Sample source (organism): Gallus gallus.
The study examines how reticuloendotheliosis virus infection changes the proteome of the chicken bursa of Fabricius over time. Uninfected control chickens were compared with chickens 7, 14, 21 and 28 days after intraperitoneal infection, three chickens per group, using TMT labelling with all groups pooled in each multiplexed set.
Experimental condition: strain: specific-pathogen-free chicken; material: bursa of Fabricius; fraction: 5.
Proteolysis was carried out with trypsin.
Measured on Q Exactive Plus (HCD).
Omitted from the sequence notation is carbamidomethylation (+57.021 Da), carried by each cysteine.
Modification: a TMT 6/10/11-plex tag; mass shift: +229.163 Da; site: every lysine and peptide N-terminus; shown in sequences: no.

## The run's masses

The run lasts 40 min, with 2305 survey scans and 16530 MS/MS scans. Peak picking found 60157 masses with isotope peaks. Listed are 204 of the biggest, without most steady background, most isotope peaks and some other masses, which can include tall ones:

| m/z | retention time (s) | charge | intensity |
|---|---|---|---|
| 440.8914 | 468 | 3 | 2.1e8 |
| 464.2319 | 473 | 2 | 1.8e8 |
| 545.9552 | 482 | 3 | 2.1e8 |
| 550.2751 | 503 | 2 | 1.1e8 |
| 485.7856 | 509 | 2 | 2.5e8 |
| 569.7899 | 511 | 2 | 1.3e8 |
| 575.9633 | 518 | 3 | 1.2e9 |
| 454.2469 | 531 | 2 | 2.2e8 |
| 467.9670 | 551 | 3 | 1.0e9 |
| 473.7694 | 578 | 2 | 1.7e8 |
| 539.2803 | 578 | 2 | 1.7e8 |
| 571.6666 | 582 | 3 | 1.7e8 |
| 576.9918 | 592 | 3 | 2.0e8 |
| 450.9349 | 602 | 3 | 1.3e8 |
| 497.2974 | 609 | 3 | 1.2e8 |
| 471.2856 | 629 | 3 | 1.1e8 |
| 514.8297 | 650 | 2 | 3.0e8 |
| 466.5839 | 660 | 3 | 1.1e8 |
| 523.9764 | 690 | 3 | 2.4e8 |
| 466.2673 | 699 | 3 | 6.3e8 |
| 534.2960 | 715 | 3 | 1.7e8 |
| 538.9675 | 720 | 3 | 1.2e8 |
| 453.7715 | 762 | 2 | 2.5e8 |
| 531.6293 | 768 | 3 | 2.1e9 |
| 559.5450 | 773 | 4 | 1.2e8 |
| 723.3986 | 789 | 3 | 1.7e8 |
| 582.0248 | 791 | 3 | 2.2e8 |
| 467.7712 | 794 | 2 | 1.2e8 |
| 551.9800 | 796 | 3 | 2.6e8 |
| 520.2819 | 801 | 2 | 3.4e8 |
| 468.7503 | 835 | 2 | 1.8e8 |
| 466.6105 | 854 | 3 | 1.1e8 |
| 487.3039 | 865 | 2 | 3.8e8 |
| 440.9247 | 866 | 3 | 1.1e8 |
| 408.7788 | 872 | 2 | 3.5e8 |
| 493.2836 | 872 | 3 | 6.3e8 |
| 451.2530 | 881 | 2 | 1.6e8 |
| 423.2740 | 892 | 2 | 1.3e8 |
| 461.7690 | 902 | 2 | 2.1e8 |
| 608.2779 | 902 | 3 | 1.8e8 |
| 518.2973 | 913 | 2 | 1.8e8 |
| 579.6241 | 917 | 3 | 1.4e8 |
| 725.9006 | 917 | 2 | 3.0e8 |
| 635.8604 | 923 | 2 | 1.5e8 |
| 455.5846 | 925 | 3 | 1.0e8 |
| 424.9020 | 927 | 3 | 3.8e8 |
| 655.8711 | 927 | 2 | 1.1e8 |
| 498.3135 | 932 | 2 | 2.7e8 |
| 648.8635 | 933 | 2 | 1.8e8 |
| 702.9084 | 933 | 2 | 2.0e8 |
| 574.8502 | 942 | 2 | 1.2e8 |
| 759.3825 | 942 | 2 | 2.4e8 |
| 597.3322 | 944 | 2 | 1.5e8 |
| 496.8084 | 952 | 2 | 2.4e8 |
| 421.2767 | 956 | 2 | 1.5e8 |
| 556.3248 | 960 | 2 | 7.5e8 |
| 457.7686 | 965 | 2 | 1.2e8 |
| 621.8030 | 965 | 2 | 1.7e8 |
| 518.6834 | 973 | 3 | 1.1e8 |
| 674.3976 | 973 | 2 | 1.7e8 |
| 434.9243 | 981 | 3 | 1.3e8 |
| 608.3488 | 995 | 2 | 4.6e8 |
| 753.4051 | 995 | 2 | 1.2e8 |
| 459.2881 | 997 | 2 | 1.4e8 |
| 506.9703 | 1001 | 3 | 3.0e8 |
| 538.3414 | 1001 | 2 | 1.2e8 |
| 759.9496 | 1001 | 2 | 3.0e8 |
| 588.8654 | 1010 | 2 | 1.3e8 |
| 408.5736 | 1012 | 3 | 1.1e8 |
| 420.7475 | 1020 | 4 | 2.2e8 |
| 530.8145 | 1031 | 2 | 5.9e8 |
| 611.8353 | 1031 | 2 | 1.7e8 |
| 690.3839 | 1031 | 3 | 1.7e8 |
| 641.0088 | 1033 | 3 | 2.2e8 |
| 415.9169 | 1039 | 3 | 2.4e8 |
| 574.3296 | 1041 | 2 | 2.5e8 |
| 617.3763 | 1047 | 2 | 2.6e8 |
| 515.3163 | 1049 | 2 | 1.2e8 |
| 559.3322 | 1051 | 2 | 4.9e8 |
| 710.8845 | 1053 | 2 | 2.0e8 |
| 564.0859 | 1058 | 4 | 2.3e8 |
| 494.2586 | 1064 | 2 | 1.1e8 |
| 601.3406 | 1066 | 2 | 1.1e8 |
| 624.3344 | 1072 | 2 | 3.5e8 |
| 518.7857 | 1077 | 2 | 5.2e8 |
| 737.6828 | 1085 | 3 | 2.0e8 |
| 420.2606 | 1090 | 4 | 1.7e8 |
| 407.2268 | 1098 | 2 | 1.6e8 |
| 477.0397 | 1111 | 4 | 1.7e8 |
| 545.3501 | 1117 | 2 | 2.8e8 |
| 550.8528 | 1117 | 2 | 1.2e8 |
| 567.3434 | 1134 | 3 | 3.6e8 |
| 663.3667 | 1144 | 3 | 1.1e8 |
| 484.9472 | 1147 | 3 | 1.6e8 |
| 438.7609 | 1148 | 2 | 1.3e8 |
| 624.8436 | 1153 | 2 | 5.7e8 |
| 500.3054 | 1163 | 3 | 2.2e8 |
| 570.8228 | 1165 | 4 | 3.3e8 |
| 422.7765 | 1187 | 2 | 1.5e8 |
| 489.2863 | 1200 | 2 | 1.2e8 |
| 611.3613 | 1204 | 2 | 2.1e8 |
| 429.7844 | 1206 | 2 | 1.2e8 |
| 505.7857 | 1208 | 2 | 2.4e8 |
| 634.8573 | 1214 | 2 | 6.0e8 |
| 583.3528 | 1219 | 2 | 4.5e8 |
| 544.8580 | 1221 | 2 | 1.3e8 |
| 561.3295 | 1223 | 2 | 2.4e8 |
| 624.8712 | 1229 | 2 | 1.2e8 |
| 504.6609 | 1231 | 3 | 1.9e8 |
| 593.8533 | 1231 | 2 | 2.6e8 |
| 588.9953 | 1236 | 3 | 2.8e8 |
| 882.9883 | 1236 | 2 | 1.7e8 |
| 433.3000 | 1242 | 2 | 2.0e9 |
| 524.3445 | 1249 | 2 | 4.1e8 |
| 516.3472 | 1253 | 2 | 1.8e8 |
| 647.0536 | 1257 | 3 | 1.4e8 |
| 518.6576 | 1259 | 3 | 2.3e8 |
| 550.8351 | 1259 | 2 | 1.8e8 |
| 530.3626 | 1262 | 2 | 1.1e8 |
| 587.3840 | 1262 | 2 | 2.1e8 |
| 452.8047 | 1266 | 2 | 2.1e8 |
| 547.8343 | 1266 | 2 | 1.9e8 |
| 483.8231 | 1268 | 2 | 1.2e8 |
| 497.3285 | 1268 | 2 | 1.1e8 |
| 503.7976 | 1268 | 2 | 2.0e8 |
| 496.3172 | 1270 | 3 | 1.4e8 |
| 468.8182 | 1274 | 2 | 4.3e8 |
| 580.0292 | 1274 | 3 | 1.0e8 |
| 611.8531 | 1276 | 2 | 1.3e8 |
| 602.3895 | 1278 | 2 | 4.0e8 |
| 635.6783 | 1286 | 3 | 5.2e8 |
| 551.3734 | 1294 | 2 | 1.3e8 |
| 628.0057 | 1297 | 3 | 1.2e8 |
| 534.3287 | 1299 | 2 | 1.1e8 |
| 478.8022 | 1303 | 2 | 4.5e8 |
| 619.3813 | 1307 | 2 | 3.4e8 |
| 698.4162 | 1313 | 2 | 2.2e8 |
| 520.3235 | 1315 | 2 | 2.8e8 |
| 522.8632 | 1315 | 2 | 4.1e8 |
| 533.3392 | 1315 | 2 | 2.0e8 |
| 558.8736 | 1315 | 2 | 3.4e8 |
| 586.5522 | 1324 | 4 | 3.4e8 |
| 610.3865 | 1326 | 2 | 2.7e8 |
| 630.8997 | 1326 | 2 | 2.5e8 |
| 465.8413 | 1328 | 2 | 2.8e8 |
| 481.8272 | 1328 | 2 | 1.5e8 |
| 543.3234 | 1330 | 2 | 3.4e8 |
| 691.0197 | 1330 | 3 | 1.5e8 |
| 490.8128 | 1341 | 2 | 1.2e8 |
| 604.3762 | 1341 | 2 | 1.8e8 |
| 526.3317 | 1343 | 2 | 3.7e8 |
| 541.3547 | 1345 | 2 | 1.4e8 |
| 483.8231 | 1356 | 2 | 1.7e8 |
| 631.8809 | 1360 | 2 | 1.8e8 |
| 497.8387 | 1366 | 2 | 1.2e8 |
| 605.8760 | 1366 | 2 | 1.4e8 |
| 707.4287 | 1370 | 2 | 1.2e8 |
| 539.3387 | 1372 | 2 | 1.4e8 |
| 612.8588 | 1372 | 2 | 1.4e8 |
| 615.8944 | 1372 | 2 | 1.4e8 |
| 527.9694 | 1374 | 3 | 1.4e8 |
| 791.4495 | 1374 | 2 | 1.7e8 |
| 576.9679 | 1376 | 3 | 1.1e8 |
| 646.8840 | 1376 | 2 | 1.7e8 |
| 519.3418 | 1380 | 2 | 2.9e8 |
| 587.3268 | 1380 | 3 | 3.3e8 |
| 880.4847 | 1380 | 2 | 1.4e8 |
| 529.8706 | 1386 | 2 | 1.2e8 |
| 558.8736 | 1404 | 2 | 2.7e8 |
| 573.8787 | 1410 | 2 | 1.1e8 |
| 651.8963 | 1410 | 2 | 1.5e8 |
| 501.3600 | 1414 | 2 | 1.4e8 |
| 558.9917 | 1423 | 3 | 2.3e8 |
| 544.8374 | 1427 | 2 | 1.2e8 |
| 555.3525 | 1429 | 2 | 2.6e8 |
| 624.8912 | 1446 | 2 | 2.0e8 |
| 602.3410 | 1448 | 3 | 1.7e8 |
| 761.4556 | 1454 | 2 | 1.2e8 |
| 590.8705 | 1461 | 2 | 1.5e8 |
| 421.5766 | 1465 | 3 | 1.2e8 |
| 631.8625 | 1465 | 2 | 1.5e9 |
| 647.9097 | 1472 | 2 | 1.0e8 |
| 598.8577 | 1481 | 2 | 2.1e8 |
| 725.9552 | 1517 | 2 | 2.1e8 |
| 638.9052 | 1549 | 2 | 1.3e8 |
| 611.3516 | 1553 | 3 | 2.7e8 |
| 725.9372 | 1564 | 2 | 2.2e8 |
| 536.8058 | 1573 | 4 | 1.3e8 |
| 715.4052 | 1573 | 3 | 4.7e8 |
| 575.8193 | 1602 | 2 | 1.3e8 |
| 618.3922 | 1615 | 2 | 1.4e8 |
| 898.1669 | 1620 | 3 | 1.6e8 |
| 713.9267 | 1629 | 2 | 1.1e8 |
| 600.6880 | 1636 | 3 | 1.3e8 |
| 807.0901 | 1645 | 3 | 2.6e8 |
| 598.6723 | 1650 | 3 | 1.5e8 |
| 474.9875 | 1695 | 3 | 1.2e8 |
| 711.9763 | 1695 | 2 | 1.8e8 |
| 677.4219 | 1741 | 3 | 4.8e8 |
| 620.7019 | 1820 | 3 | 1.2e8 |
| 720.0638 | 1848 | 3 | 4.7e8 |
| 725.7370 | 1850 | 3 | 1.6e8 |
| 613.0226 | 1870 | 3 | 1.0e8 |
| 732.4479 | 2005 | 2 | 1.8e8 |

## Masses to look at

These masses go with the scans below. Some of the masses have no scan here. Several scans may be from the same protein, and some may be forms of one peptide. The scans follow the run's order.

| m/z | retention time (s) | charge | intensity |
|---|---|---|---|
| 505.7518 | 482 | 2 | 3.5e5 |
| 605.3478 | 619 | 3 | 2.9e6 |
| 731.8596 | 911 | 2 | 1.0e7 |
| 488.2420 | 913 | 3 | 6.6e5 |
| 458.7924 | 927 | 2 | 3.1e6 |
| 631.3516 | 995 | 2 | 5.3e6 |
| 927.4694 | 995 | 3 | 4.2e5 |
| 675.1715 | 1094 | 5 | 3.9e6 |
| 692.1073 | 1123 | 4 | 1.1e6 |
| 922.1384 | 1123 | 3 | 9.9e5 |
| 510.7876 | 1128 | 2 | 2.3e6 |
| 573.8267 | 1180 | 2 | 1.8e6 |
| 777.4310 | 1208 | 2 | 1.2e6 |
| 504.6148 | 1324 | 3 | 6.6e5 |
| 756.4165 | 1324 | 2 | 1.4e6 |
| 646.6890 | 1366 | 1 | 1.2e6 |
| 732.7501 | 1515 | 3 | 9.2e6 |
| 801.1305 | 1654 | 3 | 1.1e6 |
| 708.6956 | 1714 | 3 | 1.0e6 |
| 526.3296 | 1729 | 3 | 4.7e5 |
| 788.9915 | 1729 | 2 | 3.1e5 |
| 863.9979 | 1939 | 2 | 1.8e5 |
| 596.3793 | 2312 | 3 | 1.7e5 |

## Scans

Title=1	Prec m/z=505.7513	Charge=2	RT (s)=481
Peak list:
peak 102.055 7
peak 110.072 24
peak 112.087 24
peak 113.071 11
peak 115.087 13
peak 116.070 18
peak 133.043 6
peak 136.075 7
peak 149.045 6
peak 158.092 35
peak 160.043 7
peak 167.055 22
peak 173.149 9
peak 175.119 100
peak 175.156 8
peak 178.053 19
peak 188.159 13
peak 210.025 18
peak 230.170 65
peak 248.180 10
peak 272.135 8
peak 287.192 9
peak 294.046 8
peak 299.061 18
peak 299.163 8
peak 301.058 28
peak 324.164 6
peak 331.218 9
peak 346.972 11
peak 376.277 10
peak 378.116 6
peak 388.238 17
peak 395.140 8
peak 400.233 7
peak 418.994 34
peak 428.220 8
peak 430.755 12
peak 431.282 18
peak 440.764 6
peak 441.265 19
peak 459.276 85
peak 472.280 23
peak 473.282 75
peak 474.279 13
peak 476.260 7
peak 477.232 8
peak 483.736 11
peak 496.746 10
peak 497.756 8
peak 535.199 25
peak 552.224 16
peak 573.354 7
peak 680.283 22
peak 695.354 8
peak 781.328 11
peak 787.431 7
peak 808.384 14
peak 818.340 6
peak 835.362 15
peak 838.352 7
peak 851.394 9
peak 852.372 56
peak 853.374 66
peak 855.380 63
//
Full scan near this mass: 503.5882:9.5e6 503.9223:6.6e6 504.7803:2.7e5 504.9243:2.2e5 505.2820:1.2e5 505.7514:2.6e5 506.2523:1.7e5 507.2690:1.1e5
Fragment matches: none made
Best candidate: none found

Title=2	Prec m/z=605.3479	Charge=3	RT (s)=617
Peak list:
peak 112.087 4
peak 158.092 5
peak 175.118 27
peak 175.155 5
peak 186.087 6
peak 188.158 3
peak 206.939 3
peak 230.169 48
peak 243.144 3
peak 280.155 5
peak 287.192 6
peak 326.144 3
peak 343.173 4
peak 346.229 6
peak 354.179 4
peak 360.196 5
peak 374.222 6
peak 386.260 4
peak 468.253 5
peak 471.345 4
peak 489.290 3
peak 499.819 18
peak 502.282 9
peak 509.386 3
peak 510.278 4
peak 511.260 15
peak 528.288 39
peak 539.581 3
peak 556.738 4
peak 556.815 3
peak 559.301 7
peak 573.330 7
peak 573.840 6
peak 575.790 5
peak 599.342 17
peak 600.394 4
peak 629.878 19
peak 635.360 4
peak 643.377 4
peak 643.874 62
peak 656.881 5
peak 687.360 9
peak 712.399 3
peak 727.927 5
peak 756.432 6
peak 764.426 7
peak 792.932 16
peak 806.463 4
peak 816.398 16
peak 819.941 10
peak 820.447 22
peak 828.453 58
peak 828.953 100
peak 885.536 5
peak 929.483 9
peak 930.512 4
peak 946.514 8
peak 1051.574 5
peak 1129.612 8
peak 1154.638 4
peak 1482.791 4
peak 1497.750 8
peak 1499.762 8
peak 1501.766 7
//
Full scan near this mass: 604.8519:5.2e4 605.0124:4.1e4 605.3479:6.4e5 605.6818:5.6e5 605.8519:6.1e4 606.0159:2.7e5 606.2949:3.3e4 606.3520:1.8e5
Fragment matches: 175.12 y1 +R | 360.20 y3 +GQ | 528.29 y5 +PA | 885.54 y6 +K | 499.82 y7++ +L | 656.88 y10++ +GQE | 764.43 y12++ +SQ | 287.19 b1 +G | 374.22 b2 +S | 502.28 b3 +Q | 559.30 b4 +G | 687.36 b5 +Q | 816.40 b6 +E | 929.48 b7 +L | 643.87 b8++ +K | 727.93 b10++ +PA | 756.43 b11++ +G | 820.45 b12++ +Q | 158.09 y1-NH3 | 343.17 y3-NH3 | 511.26 y5-NH3 | 712.40 y11-NH3++ | 635.36 b8-NH3++ | 346.23 a2 | 599.34 p-H2O+++ | 186.09 int. QG | 354.18 int. PAGQ | 471.35 int. LK | 600.39 int. ELK | 112.09 imm. R-NH3 | 230.17 whole tag
Best candidate: GSQGQELKPAGQR
Estimated confidence: 99%

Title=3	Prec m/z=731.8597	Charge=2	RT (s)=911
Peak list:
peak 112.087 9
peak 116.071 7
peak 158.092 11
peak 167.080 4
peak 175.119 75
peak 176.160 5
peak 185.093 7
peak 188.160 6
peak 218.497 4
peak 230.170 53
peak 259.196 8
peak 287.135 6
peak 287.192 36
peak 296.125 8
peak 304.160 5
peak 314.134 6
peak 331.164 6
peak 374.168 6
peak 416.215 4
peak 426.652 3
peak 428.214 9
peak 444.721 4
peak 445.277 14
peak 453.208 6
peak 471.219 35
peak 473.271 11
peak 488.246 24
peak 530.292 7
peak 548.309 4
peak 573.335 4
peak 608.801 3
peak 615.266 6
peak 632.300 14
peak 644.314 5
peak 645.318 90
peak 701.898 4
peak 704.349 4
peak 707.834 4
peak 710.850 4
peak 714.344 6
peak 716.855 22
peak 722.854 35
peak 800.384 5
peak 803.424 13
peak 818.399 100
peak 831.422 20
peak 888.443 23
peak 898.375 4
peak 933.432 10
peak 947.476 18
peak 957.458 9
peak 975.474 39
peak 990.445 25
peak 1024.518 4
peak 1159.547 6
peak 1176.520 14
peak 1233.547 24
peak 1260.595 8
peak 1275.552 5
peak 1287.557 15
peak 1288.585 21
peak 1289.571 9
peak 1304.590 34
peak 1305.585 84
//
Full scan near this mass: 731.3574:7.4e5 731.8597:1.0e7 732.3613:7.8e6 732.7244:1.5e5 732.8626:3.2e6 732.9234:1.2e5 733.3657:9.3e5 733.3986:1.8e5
Fragment matches: 175.12 y1 +R | 304.16 y2 +E | 488.25 y4 +PS | 632.30 y6 +GS | 818.40 y8 +SV | 933.43 y9 +D | 990.45 y10 +G | 1176.52 y11 +W | 287.19 b1 +G | 473.27 b2 +W | 530.29 b3 +G | 645.32 b4 +D | 831.42 b6 +SV | 888.44 b7 +G | 975.47 b8 +S | 1159.55 b10 +PS | 158.09 y1-NH3 | 287.14 y2-NH3 | 374.17 y3-NH3 | 471.22 y4-NH3 | 615.27 y6-NH3 | 800.38 y8-H2O | 714.34 b5-H2O | 957.46 b8-H2O | 259.20 a1 | 445.28 a2 | 803.42 a6 | 947.48 a8 | 722.85 p-H2O++ | 167.08 int. SP-H2O | 185.09 int. SP | 296.13 int. PSE-H2O | 314.13 int. PSE | 331.16 int. SVGS | 112.09 imm. R-NH3 | 230.17 whole tag
Best candidate: GWGDSVGSPSER
Estimated confidence: 99%

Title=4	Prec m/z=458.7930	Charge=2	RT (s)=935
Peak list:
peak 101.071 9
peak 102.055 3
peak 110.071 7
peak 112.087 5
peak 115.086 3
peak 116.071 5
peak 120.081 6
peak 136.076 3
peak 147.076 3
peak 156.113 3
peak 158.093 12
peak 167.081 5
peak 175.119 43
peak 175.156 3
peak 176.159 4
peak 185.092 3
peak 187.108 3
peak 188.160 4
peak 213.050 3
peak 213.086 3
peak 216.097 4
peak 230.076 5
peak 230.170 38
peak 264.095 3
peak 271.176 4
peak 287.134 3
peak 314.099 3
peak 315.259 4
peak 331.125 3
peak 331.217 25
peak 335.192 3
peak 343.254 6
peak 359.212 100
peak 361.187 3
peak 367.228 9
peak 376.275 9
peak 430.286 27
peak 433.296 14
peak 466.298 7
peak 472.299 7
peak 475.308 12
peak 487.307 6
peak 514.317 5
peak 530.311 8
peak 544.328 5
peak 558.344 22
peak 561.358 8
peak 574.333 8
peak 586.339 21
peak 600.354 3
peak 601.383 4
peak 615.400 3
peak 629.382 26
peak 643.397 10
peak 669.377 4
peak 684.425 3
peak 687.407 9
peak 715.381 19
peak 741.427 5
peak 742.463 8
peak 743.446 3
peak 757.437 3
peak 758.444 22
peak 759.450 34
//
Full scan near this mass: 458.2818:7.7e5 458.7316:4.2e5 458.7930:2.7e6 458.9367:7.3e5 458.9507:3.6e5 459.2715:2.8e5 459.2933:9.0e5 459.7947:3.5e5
Fragment matches: 175.12 y1 +R | 574.33 y6 | 343.25 b1 +L | 430.29 b2 +S | 487.31 b3 +G | 558.34 b4 +A | 629.38 b5 +A | 742.46 b6 +I | 158.09 y1-NH3 | 271.18 y2-NH3 | 315.26 a1 | 601.38 a5 | 216.10 int. SGA | 287.13 int. SGAA | 112.09 imm. R-NH3 | 230.17 whole tag
Best candidate: LSGAAIR
Estimated confidence: 35%
Not ruled out: LSGAALR (35%); another sequence or form (30%)
Mass alone cannot separate the I and L versions.

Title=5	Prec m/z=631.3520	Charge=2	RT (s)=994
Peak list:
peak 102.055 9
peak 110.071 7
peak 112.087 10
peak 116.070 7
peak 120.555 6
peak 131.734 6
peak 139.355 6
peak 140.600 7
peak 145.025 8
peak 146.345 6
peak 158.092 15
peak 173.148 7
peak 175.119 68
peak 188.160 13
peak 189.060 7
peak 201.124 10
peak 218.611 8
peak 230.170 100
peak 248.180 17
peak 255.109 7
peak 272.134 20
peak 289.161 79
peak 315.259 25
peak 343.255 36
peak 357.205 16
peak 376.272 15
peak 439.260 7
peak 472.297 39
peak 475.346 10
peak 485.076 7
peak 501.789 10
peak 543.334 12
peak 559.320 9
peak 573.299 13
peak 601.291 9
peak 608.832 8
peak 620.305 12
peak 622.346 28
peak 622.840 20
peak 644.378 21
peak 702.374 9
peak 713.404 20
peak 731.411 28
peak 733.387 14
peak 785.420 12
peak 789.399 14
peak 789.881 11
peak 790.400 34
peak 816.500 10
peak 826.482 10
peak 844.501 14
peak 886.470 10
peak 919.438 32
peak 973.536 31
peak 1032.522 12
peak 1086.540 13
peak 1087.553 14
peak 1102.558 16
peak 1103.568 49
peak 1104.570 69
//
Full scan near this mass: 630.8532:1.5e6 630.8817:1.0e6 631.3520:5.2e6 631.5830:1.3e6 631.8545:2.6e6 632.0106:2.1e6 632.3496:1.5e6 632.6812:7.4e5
Fragment matches: 175.12 y1 +R | 289.16 y2 +N | 790.40 y7 | 919.44 y8 +E | 343.26 b1 +L | 472.30 b2 +E | 543.33 b3 +A | 644.38 b4 +T | 731.41 b5 +S | 844.50 b6 +L | 973.54 b7 +E | 158.09 y1-NH3 | 272.13 y2-NH3 | 601.29 y5-NH3 | 713.40 b5-H2O | 826.48 b6-H2O | 315.26 a1 | 816.50 a6 | 622.35 p-H2O++ | 622.84 p-NH3++ | 201.12 int. SL | 102.06 imm. E | 112.09 imm. R-NH3 | 230.17 whole tag
Best candidate: LEATSLENR
Estimated confidence: 99%

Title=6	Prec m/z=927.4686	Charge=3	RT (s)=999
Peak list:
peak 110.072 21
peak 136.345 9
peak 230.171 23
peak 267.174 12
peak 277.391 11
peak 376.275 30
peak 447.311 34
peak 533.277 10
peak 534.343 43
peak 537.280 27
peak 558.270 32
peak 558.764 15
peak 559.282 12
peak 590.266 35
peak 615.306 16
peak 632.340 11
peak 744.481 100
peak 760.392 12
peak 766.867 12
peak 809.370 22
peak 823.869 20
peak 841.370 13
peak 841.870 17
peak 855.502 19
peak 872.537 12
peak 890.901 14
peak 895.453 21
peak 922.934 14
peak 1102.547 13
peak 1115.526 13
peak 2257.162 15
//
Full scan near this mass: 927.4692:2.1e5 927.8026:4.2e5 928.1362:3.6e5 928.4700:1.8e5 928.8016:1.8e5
Fragment matches: 376.28 y1 +K | 447.31 y2 +A | 534.34 y3 +S | 744.48 y5 +PL | 872.54 y6 +Q | 590.27 b7++ | 841.37 b12++ | 890.90 b13++ +V | 1115.53 b17-NH3++ | 230.17 whole tag | 841.87 b12++ 13C
Best candidate: RCEEM[+15.9949]LN[+0.9840]GSQTEVQQPLSAK
Estimated confidence: 85%
Not ruled out: another sequence or form (15%)

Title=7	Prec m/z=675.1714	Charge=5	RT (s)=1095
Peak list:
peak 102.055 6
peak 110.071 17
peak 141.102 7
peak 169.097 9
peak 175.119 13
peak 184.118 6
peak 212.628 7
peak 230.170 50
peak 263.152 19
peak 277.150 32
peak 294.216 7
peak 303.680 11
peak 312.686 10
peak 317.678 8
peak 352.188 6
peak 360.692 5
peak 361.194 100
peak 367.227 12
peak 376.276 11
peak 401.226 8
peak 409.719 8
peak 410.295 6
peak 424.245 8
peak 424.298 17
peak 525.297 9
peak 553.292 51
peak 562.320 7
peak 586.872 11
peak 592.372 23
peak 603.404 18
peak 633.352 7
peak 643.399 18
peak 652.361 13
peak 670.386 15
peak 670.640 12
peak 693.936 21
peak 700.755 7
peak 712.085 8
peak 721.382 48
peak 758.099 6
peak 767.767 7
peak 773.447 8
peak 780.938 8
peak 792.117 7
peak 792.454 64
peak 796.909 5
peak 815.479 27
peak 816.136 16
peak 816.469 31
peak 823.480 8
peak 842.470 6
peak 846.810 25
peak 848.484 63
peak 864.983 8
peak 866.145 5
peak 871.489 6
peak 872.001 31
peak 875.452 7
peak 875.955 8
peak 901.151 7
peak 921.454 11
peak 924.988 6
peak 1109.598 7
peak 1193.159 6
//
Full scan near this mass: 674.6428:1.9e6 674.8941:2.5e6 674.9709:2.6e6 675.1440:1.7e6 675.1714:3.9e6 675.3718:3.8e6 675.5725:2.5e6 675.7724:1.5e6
Fragment matches: none made
Best candidate: no confident match

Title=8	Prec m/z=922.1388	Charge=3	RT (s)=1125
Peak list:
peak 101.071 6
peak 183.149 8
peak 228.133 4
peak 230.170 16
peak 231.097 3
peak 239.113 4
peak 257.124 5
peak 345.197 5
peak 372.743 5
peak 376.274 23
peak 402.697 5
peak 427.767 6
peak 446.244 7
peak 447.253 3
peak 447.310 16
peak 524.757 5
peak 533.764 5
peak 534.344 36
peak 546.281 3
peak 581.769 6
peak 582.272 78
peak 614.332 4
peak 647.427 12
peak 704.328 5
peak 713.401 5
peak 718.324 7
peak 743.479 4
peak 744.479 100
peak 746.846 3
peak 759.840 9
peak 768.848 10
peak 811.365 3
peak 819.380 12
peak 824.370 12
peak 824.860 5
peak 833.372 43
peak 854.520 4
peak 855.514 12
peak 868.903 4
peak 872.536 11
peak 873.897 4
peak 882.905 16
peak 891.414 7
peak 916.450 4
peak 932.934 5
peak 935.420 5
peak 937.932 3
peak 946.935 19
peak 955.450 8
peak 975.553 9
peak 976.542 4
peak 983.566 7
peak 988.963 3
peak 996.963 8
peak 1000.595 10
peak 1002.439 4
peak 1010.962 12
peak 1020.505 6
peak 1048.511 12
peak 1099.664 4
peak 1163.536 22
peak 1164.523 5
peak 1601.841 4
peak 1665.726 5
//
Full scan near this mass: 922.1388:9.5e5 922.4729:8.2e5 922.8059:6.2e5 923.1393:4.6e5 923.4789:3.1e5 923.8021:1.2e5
Against scan 6, the neutral mass is about 15.99 Da lighter. Recurring here: scan 6's y1, y2, y3, y5 and y6. Moved by the same mass, divided by the ion's charge: that scan's b7++ to 582.27, b12++ to 833.37, b13++ to 882.91.
Fragment matches: 376.27 y1 +K | 447.31 y2 +A | 534.34 y3 +S | 647.43 y4 +L | 744.48 y5 +P | 372.74 y5++ | 872.54 y6 +Q | 1000.60 y7 +Q | 1099.66 y8 +V | 402.70 b4++ | 935.42 b5 +M | 1048.51 b6 +L | 524.76 b6++ | 1163.54 b7 +N[+0.9840] | 582.27 b7++ | 718.32 b10++ +GSQ | 768.85 b11++ +T | 1665.73 b12 +E | 833.37 b12++ | 882.91 b13++ +V | 946.94 b14++ +Q | 1010.96 b15++ +Q | 854.52 y6-H2O | 855.51 y6-NH3 | 427.77 y6-H2O++ | 983.57 y7-NH3 | 759.84 b11-H2O++ | 824.37 b12-H2O++ | 824.86 b12-NH3++ | 873.90 b13-H2O++ | 937.93 b14-H2O++ | 1002.44 b15-NH3++ | 916.45 p-NH3+++ | 228.13 int. VQ | 231.10 int. TE | 257.12 int. QQ | 101.07 imm. Q | 230.17 whole tag
Best candidate: RCEEMLN[+0.9840]GSQTEVQQPLSAK
Estimated confidence: 99%

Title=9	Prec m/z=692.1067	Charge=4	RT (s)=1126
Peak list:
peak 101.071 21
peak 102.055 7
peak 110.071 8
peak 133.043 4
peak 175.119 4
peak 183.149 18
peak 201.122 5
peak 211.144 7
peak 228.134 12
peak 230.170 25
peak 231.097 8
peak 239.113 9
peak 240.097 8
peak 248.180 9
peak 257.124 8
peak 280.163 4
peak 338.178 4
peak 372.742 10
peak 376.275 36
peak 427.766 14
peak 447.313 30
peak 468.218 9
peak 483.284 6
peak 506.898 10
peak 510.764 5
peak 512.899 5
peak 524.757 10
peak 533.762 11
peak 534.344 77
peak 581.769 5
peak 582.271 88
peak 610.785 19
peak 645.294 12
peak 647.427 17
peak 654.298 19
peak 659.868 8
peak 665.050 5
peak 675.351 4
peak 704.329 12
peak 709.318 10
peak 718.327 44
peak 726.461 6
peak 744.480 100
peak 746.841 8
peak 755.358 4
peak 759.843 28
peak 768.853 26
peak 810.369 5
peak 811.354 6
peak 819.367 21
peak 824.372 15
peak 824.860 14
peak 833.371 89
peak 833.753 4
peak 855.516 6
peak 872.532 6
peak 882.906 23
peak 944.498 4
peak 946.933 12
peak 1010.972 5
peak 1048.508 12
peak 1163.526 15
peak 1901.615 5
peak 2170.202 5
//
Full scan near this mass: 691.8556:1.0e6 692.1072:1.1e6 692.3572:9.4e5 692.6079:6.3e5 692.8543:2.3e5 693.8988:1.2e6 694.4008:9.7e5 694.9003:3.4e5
Fragment matches: 376.28 y1 +K | 447.31 y2 +A | 534.34 y3 +S | 647.43 y4 +L | 744.48 y5 +P | 372.74 y5++ | 872.53 y6 +Q | 675.35 b3 +RCE | 338.18 b3++ | 468.22 b5++ +EM | 1048.51 b6 +L | 524.76 b6++ | 1163.53 b7 +N[+0.9840] | 582.27 b7++ | 610.79 b8++ +G | 654.30 b9++ +S | 718.33 b10++ +Q | 768.85 b11++ +T | 833.37 b12++ +E | 882.91 b13++ +V | 946.93 b14++ +Q | 1010.97 b15++ +Q | 726.46 y5-H2O | 855.52 y6-NH3 | 427.77 y6-H2O++ | 645.29 b9-H2O++ | 709.32 b10-H2O++ | 759.84 b11-H2O++ | 824.37 b12-H2O++ | 824.86 b12-NH3++ | 183.15 int. PL-CO | 201.12 int. LS | 211.14 int. PL | 228.13 int. VQ | 231.10 int. TE | 257.12 int. QQ | 101.07 imm. Q | 102.06 imm. E | 133.04 imm. C(cam) | 230.17 whole tag
Best candidate: RCEEMLN[+0.9840]GSQTEVQQPLSAK at M+1
Estimated confidence: 90%

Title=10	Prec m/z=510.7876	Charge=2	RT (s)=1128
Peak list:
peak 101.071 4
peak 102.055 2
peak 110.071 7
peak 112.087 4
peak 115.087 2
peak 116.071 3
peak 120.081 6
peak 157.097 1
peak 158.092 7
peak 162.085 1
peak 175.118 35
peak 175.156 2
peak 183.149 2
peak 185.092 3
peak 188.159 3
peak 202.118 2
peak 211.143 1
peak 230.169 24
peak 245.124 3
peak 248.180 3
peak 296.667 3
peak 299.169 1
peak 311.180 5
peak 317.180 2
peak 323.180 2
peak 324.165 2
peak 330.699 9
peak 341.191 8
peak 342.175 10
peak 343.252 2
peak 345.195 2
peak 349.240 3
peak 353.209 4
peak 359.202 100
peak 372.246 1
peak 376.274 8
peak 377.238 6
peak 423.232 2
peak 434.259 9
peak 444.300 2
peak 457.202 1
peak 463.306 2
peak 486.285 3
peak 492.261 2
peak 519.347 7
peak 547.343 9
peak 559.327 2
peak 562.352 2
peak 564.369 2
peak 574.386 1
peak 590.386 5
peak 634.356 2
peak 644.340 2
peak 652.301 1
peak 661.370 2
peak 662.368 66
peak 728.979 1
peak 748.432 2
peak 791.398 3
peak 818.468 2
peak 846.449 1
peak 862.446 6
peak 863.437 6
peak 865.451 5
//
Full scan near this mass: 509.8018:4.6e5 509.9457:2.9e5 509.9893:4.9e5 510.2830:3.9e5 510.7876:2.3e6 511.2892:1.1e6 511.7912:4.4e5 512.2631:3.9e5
Fragment matches: 175.12 y1 +R | 359.20 y3 +PS | 644.34 y6 +GID | 377.24 b1 +F | 434.26 b2 +G | 547.34 b3 +I | 662.37 b4 +D | 846.45 b6 +PS | 158.09 y1-NH3 | 245.12 y2-NH3 | 341.19 y3-H2O | 342.18 y3-NH3 | 457.20 y4-NH3 | 349.24 a1 | 519.35 a3 | 157.10 int. PS-CO | 185.09 int. PS | 112.09 imm. R-NH3 | 120.08 imm. F | 230.17 whole tag
Best candidate: FGIDPSR
Estimated confidence: 40%
Not ruled out: another sequence or form (60%)

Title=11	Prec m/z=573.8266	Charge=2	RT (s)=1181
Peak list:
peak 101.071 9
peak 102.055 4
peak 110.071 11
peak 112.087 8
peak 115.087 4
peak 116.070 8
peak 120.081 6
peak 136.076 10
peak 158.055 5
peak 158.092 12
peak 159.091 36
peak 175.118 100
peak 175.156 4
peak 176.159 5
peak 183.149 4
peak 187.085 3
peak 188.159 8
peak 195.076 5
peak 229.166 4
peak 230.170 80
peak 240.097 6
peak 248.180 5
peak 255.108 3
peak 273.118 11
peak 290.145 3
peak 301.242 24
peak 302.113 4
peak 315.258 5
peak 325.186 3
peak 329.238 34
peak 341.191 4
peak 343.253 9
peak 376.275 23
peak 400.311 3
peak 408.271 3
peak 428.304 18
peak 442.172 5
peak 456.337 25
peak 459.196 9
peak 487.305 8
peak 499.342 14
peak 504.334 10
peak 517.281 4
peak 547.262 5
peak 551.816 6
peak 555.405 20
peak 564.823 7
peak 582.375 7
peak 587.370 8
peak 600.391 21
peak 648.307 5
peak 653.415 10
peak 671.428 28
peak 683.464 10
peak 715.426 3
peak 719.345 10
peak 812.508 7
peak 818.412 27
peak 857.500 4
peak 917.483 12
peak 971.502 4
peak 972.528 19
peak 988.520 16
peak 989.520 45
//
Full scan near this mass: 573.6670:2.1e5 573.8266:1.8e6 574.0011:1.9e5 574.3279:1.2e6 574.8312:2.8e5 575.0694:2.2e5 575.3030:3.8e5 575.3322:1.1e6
Fragment matches: 175.12 y1 +R | 290.15 y2 +D | 547.26 y4 +AW | 648.31 y5 +T | 719.35 y6 +A | 818.41 y7 +V | 329.24 b1 +V | 428.30 b2 +V | 499.34 b3 +A | 600.39 b4 +T | 671.43 b5 +A | 857.50 b6 +W | 972.53 b7 +D | 158.09 y1-NH3 | 273.12 y2-NH3 | 459.20 y3-NH3 | 582.38 b4-H2O | 653.42 b5-H2O | 301.24 a1 | 400.31 a2 | 564.82 p-H2O++ | 302.11 int. WD | 112.09 imm. R-NH3 | 159.09 imm. W | 230.17 whole tag
Best candidate: VVATAWDR
Estimated confidence: 99%

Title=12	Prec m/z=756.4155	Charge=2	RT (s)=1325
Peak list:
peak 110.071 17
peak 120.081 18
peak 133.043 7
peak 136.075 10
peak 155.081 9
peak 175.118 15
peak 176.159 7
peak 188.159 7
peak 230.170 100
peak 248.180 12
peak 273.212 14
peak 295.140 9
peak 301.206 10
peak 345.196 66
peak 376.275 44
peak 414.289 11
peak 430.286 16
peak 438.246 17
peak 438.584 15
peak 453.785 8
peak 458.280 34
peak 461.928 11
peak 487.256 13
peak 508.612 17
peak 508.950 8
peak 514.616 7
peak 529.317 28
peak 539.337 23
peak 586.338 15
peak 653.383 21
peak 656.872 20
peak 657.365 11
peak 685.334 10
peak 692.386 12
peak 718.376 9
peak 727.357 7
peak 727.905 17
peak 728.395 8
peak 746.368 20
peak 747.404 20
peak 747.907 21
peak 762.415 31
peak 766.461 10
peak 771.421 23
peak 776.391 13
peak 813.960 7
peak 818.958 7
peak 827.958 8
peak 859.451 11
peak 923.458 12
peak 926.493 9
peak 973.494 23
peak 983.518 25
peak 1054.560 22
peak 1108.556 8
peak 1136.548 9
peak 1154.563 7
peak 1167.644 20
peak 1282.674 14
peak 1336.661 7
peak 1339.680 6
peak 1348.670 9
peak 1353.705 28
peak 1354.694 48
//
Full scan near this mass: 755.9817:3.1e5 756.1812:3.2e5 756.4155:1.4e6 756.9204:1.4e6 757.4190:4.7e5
Fragment matches: 376.28 y1 +K | 539.34 y2 +Y | 653.38 y3 +N | 766.46 y4 +L | 926.49 y5 +C | 983.52 y6 +G | 1054.56 y7 +A | 1167.64 y8 +L | 345.20 b1 +D | 458.28 b2 +L | 529.32 b3 +A | 586.34 b4 +G | 746.37 b5 +C | 859.45 b6 +L | 973.49 b7 +N | 1136.55 b8 +Y | 430.29 a2 | 718.38 a5 | 1108.56 a8 | 747.40 p-H2O++ | 747.91 p-NH3++ | 133.04 imm. C(cam) | 136.08 imm. Y | 230.17 whole tag
Best candidate: DLAGCLNYK
Estimated confidence: 99%

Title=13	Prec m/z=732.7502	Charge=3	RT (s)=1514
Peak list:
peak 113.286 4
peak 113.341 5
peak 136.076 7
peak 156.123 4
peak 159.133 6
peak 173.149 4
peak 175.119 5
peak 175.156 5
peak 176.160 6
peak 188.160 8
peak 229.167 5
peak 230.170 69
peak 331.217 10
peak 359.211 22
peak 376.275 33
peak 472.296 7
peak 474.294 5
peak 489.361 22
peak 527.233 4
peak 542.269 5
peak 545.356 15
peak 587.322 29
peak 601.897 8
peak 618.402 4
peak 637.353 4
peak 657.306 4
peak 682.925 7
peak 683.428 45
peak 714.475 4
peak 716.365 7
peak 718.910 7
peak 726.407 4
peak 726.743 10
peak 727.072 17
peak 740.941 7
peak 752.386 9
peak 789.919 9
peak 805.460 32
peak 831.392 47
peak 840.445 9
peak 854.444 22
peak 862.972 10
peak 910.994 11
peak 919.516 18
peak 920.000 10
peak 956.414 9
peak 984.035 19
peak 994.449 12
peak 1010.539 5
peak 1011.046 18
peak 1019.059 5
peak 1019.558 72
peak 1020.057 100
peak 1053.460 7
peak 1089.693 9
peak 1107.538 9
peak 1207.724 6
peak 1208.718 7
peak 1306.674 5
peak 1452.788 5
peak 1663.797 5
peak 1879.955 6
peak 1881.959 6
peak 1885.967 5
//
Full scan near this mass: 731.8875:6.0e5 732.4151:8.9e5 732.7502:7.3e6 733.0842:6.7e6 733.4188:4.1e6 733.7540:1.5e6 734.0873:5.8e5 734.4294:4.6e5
Fragment matches: 376.28 y1 +K | 489.36 y2 +L | 618.40 y3 +E | 1089.69 y5 +KN | 545.36 y5++ | 601.90 y6++ +I | 683.43 y7++ +Y | 740.94 y8++ +D | 805.46 y9++ +E | 862.97 y10++ +D | 919.52 y11++ +L | 359.21 b1 +E | 472.30 b2 +L | 587.32 b3 +D | 716.37 b4 +E | 831.39 b5 +D | 994.45 b6 +Y | 1107.54 b7 +I | 789.92 b9++ +KN | 854.44 b10++ +E | 910.99 b11++ +L | 331.22 a1 | 726.74 p-H2O+++ | 727.07 p-NH3+++ | 136.08 imm. Y | 230.17 whole tag
Best candidate: ELDEDYIKNELK
Estimated confidence: 99%

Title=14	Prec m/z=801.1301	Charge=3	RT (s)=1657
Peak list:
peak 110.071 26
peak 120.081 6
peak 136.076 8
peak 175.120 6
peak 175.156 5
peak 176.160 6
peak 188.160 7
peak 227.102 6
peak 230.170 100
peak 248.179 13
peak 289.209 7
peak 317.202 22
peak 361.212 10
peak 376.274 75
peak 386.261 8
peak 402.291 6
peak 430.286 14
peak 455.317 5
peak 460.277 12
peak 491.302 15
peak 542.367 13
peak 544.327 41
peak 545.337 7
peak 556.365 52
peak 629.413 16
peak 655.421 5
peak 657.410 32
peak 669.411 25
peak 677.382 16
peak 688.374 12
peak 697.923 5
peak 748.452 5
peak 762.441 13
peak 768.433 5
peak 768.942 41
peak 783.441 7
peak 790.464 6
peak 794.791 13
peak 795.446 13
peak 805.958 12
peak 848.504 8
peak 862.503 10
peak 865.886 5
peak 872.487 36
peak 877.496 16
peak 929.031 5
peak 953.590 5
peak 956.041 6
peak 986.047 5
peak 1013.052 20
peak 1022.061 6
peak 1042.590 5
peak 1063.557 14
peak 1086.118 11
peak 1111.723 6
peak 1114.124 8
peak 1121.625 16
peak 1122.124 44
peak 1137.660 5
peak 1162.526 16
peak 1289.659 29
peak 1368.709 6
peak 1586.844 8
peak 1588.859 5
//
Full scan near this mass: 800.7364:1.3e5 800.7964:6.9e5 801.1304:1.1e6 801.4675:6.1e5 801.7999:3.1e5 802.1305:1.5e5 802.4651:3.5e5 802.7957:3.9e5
Fragment matches: 376.27 y1 +K | 491.30 y2 +D | 677.38 y3 +W | 790.46 y4 +L | 877.50 y5 +S | 1063.56 y7 +GE | 1289.66 y9 +PE | 872.49 y11++ +PK | 929.03 y12++ +L | 986.05 y13++ +N | 1042.59 y14++ +I | 317.20 b1 +S | 430.29 b2 +I | 544.33 b3 +N | 657.41 b4 +L | 1111.72 b6 +PK | 556.37 b6++ | 669.41 b8++ +PE | 697.92 b9++ +G | 762.44 b10++ +E | 805.96 b11++ +S | 862.50 b12++ +L | 1013.05 b14++ +WD | 289.21 a1 | 402.29 a2 | 629.41 a4 | 794.79 p-H2O+++ | 227.10 int. PE | 455.32 int. PK | 230.17 whole tag
Best candidate: SINLPKPEGESLWDK at M+1
Estimated confidence: 99%

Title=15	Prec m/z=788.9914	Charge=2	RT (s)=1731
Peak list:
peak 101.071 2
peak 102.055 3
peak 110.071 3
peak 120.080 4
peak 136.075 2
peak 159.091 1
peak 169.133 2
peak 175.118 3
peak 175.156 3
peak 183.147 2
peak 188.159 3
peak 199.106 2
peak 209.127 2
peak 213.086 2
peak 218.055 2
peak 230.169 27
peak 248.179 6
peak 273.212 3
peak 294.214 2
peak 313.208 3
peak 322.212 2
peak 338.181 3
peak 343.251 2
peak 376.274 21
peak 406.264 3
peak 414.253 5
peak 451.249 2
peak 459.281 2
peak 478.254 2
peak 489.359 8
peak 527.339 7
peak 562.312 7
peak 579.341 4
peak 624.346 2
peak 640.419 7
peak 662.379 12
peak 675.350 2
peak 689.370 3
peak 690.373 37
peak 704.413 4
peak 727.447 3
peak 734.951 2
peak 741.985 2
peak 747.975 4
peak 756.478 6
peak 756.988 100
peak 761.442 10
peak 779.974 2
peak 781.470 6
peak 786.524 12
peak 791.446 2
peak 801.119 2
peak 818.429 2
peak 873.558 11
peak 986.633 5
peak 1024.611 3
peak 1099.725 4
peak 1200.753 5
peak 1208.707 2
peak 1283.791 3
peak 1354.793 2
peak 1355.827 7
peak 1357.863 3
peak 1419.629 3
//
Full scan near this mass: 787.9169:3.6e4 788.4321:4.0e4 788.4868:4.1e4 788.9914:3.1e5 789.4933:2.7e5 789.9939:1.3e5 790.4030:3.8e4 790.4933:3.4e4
Fragment matches: 376.27 y1 +K | 489.36 y2 +L | 786.52 y5 +PSI | 873.56 y6 +S | 986.63 y7 +I | 1099.73 y8 +L | 1200.75 y9 +T | 478.25 b2 +M[+15.9949]T | 704.41 b4 +LI | 791.45 b5 +S | 414.25 b2-CH4SO | 527.34 b3-CH4SO | 640.42 b4-CH4SO | 727.45 b5-CH4SO | 756.99 p-CH4SO++ | 779.97 p-H2O++ | 230.17 whole tag
Best candidate: M[+15.9949]TLISPSILK
Estimated confidence: 99%

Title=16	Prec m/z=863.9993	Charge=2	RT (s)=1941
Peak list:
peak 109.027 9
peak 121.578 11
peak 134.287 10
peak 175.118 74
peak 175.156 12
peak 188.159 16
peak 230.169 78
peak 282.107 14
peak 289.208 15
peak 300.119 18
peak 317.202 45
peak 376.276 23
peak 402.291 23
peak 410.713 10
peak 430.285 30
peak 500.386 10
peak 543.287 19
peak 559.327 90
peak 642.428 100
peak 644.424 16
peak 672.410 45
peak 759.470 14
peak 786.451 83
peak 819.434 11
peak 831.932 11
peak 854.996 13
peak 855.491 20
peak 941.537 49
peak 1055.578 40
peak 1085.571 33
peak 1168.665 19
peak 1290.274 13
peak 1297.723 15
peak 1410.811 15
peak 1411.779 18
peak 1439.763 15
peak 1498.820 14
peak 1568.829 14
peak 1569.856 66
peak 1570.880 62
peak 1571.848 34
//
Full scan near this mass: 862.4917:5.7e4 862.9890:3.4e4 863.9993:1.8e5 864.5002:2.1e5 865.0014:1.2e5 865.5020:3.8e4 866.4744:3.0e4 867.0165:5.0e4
Fragment matches: 175.12 y1 +R | 642.43 y6 | 941.54 y9 +PSN[+0.9840] | 1055.58 y10 +N | 1168.67 y11 +L | 1297.72 y12 +E | 1410.81 y13 +L | 317.20 b1 +S | 430.29 b2 +L | 559.33 b3 +E | 672.41 b4 +L | 786.45 b5 +N | 1085.57 b8 +PSN[+0.9840] | 289.21 a1 | 402.29 a2 | 855.00 p-H2O++ | 855.49 p-NH3++ | 282.11 int. PSN[+0.9840]-H2O | 300.12 int. PSN[+0.9840] | 230.17 whole tag
Best candidate: SLELNPSN[+0.9840]AVALLR
Estimated confidence: 99%

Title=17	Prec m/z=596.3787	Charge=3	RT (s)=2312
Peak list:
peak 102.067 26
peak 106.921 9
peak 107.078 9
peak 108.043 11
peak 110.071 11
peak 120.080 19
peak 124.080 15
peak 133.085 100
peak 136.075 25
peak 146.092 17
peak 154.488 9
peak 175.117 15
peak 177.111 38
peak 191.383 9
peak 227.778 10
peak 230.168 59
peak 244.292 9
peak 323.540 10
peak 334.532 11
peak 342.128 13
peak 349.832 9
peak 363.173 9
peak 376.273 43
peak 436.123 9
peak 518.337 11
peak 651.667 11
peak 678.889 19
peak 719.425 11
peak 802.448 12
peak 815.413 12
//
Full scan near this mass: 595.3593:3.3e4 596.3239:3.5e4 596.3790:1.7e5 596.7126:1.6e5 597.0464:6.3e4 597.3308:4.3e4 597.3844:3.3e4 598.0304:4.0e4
Fragment matches: none made
Best candidate: unidentified

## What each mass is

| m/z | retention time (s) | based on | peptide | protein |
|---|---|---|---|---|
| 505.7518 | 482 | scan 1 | not assigned | - |
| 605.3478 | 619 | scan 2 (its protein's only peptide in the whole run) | GSQGQELKPAGQR | LIMD1 (rests on one peptide) |
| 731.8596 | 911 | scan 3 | GWGDSVGSPSER | ABHD12 |
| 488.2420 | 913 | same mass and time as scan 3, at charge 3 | GWGDSVGSPSER | ABHD12 |
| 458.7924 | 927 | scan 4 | LSGAAIR (only a guess) | PDXP, if the peptide is right |
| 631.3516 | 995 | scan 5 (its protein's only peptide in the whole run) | LEATSLENR | SPATS2L (rests on one peptide) |
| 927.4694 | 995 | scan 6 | RCEEM[+15.9949]LN[+0.9840]GSQTEVQQPLSAK | SUGT1 |
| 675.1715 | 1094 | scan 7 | not assigned | - |
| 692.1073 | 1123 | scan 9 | RCEEMLN[+0.9840]GSQTEVQQPLSAK at M+1 | SUGT1 |
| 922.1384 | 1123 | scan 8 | RCEEMLN[+0.9840]GSQTEVQQPLSAK | SUGT1 |
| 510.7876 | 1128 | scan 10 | FGIDPSR (only a guess) | PDXP, if the peptide is right |
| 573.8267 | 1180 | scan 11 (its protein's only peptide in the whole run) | VVATAWDR | CMP/dCMP-type deaminase domain-containing protein (A0A8V0XBB3) (rests on one peptide) |
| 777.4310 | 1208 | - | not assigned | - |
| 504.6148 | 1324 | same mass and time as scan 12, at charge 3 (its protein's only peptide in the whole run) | DLAGCLNYK | TMEM214 (rests on one peptide) |
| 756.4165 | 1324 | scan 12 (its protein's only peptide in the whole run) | DLAGCLNYK | TMEM214 (rests on one peptide) |
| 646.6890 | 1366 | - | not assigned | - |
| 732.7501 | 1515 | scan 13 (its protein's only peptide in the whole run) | ELDEDYIKNELK | COTL1 (rests on one peptide) |
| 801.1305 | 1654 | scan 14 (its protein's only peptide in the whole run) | SINLPKPEGESLWDK at M+1 | PHKB (rests on one peptide) |
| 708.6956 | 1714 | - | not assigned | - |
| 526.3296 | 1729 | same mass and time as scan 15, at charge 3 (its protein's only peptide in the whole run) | M[+15.9949]TLISPSILK | KDM4A (rests on one peptide) |
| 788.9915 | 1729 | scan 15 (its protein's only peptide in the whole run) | M[+15.9949]TLISPSILK | KDM4A (rests on one peptide) |
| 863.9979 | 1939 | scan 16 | SLELNPSN[+0.9840]AVALLR | SUGT1 |
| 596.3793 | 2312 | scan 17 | not assigned | - |

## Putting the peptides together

- Scans 6, 8, 9 and 16: 2 peptides of SGT1 homolog, MIS12 kinetochore complex assembly cochaperone (SUGT1, A0A8V0X843). These scans cover residues 64-77 and 114-133 of its 332 residues.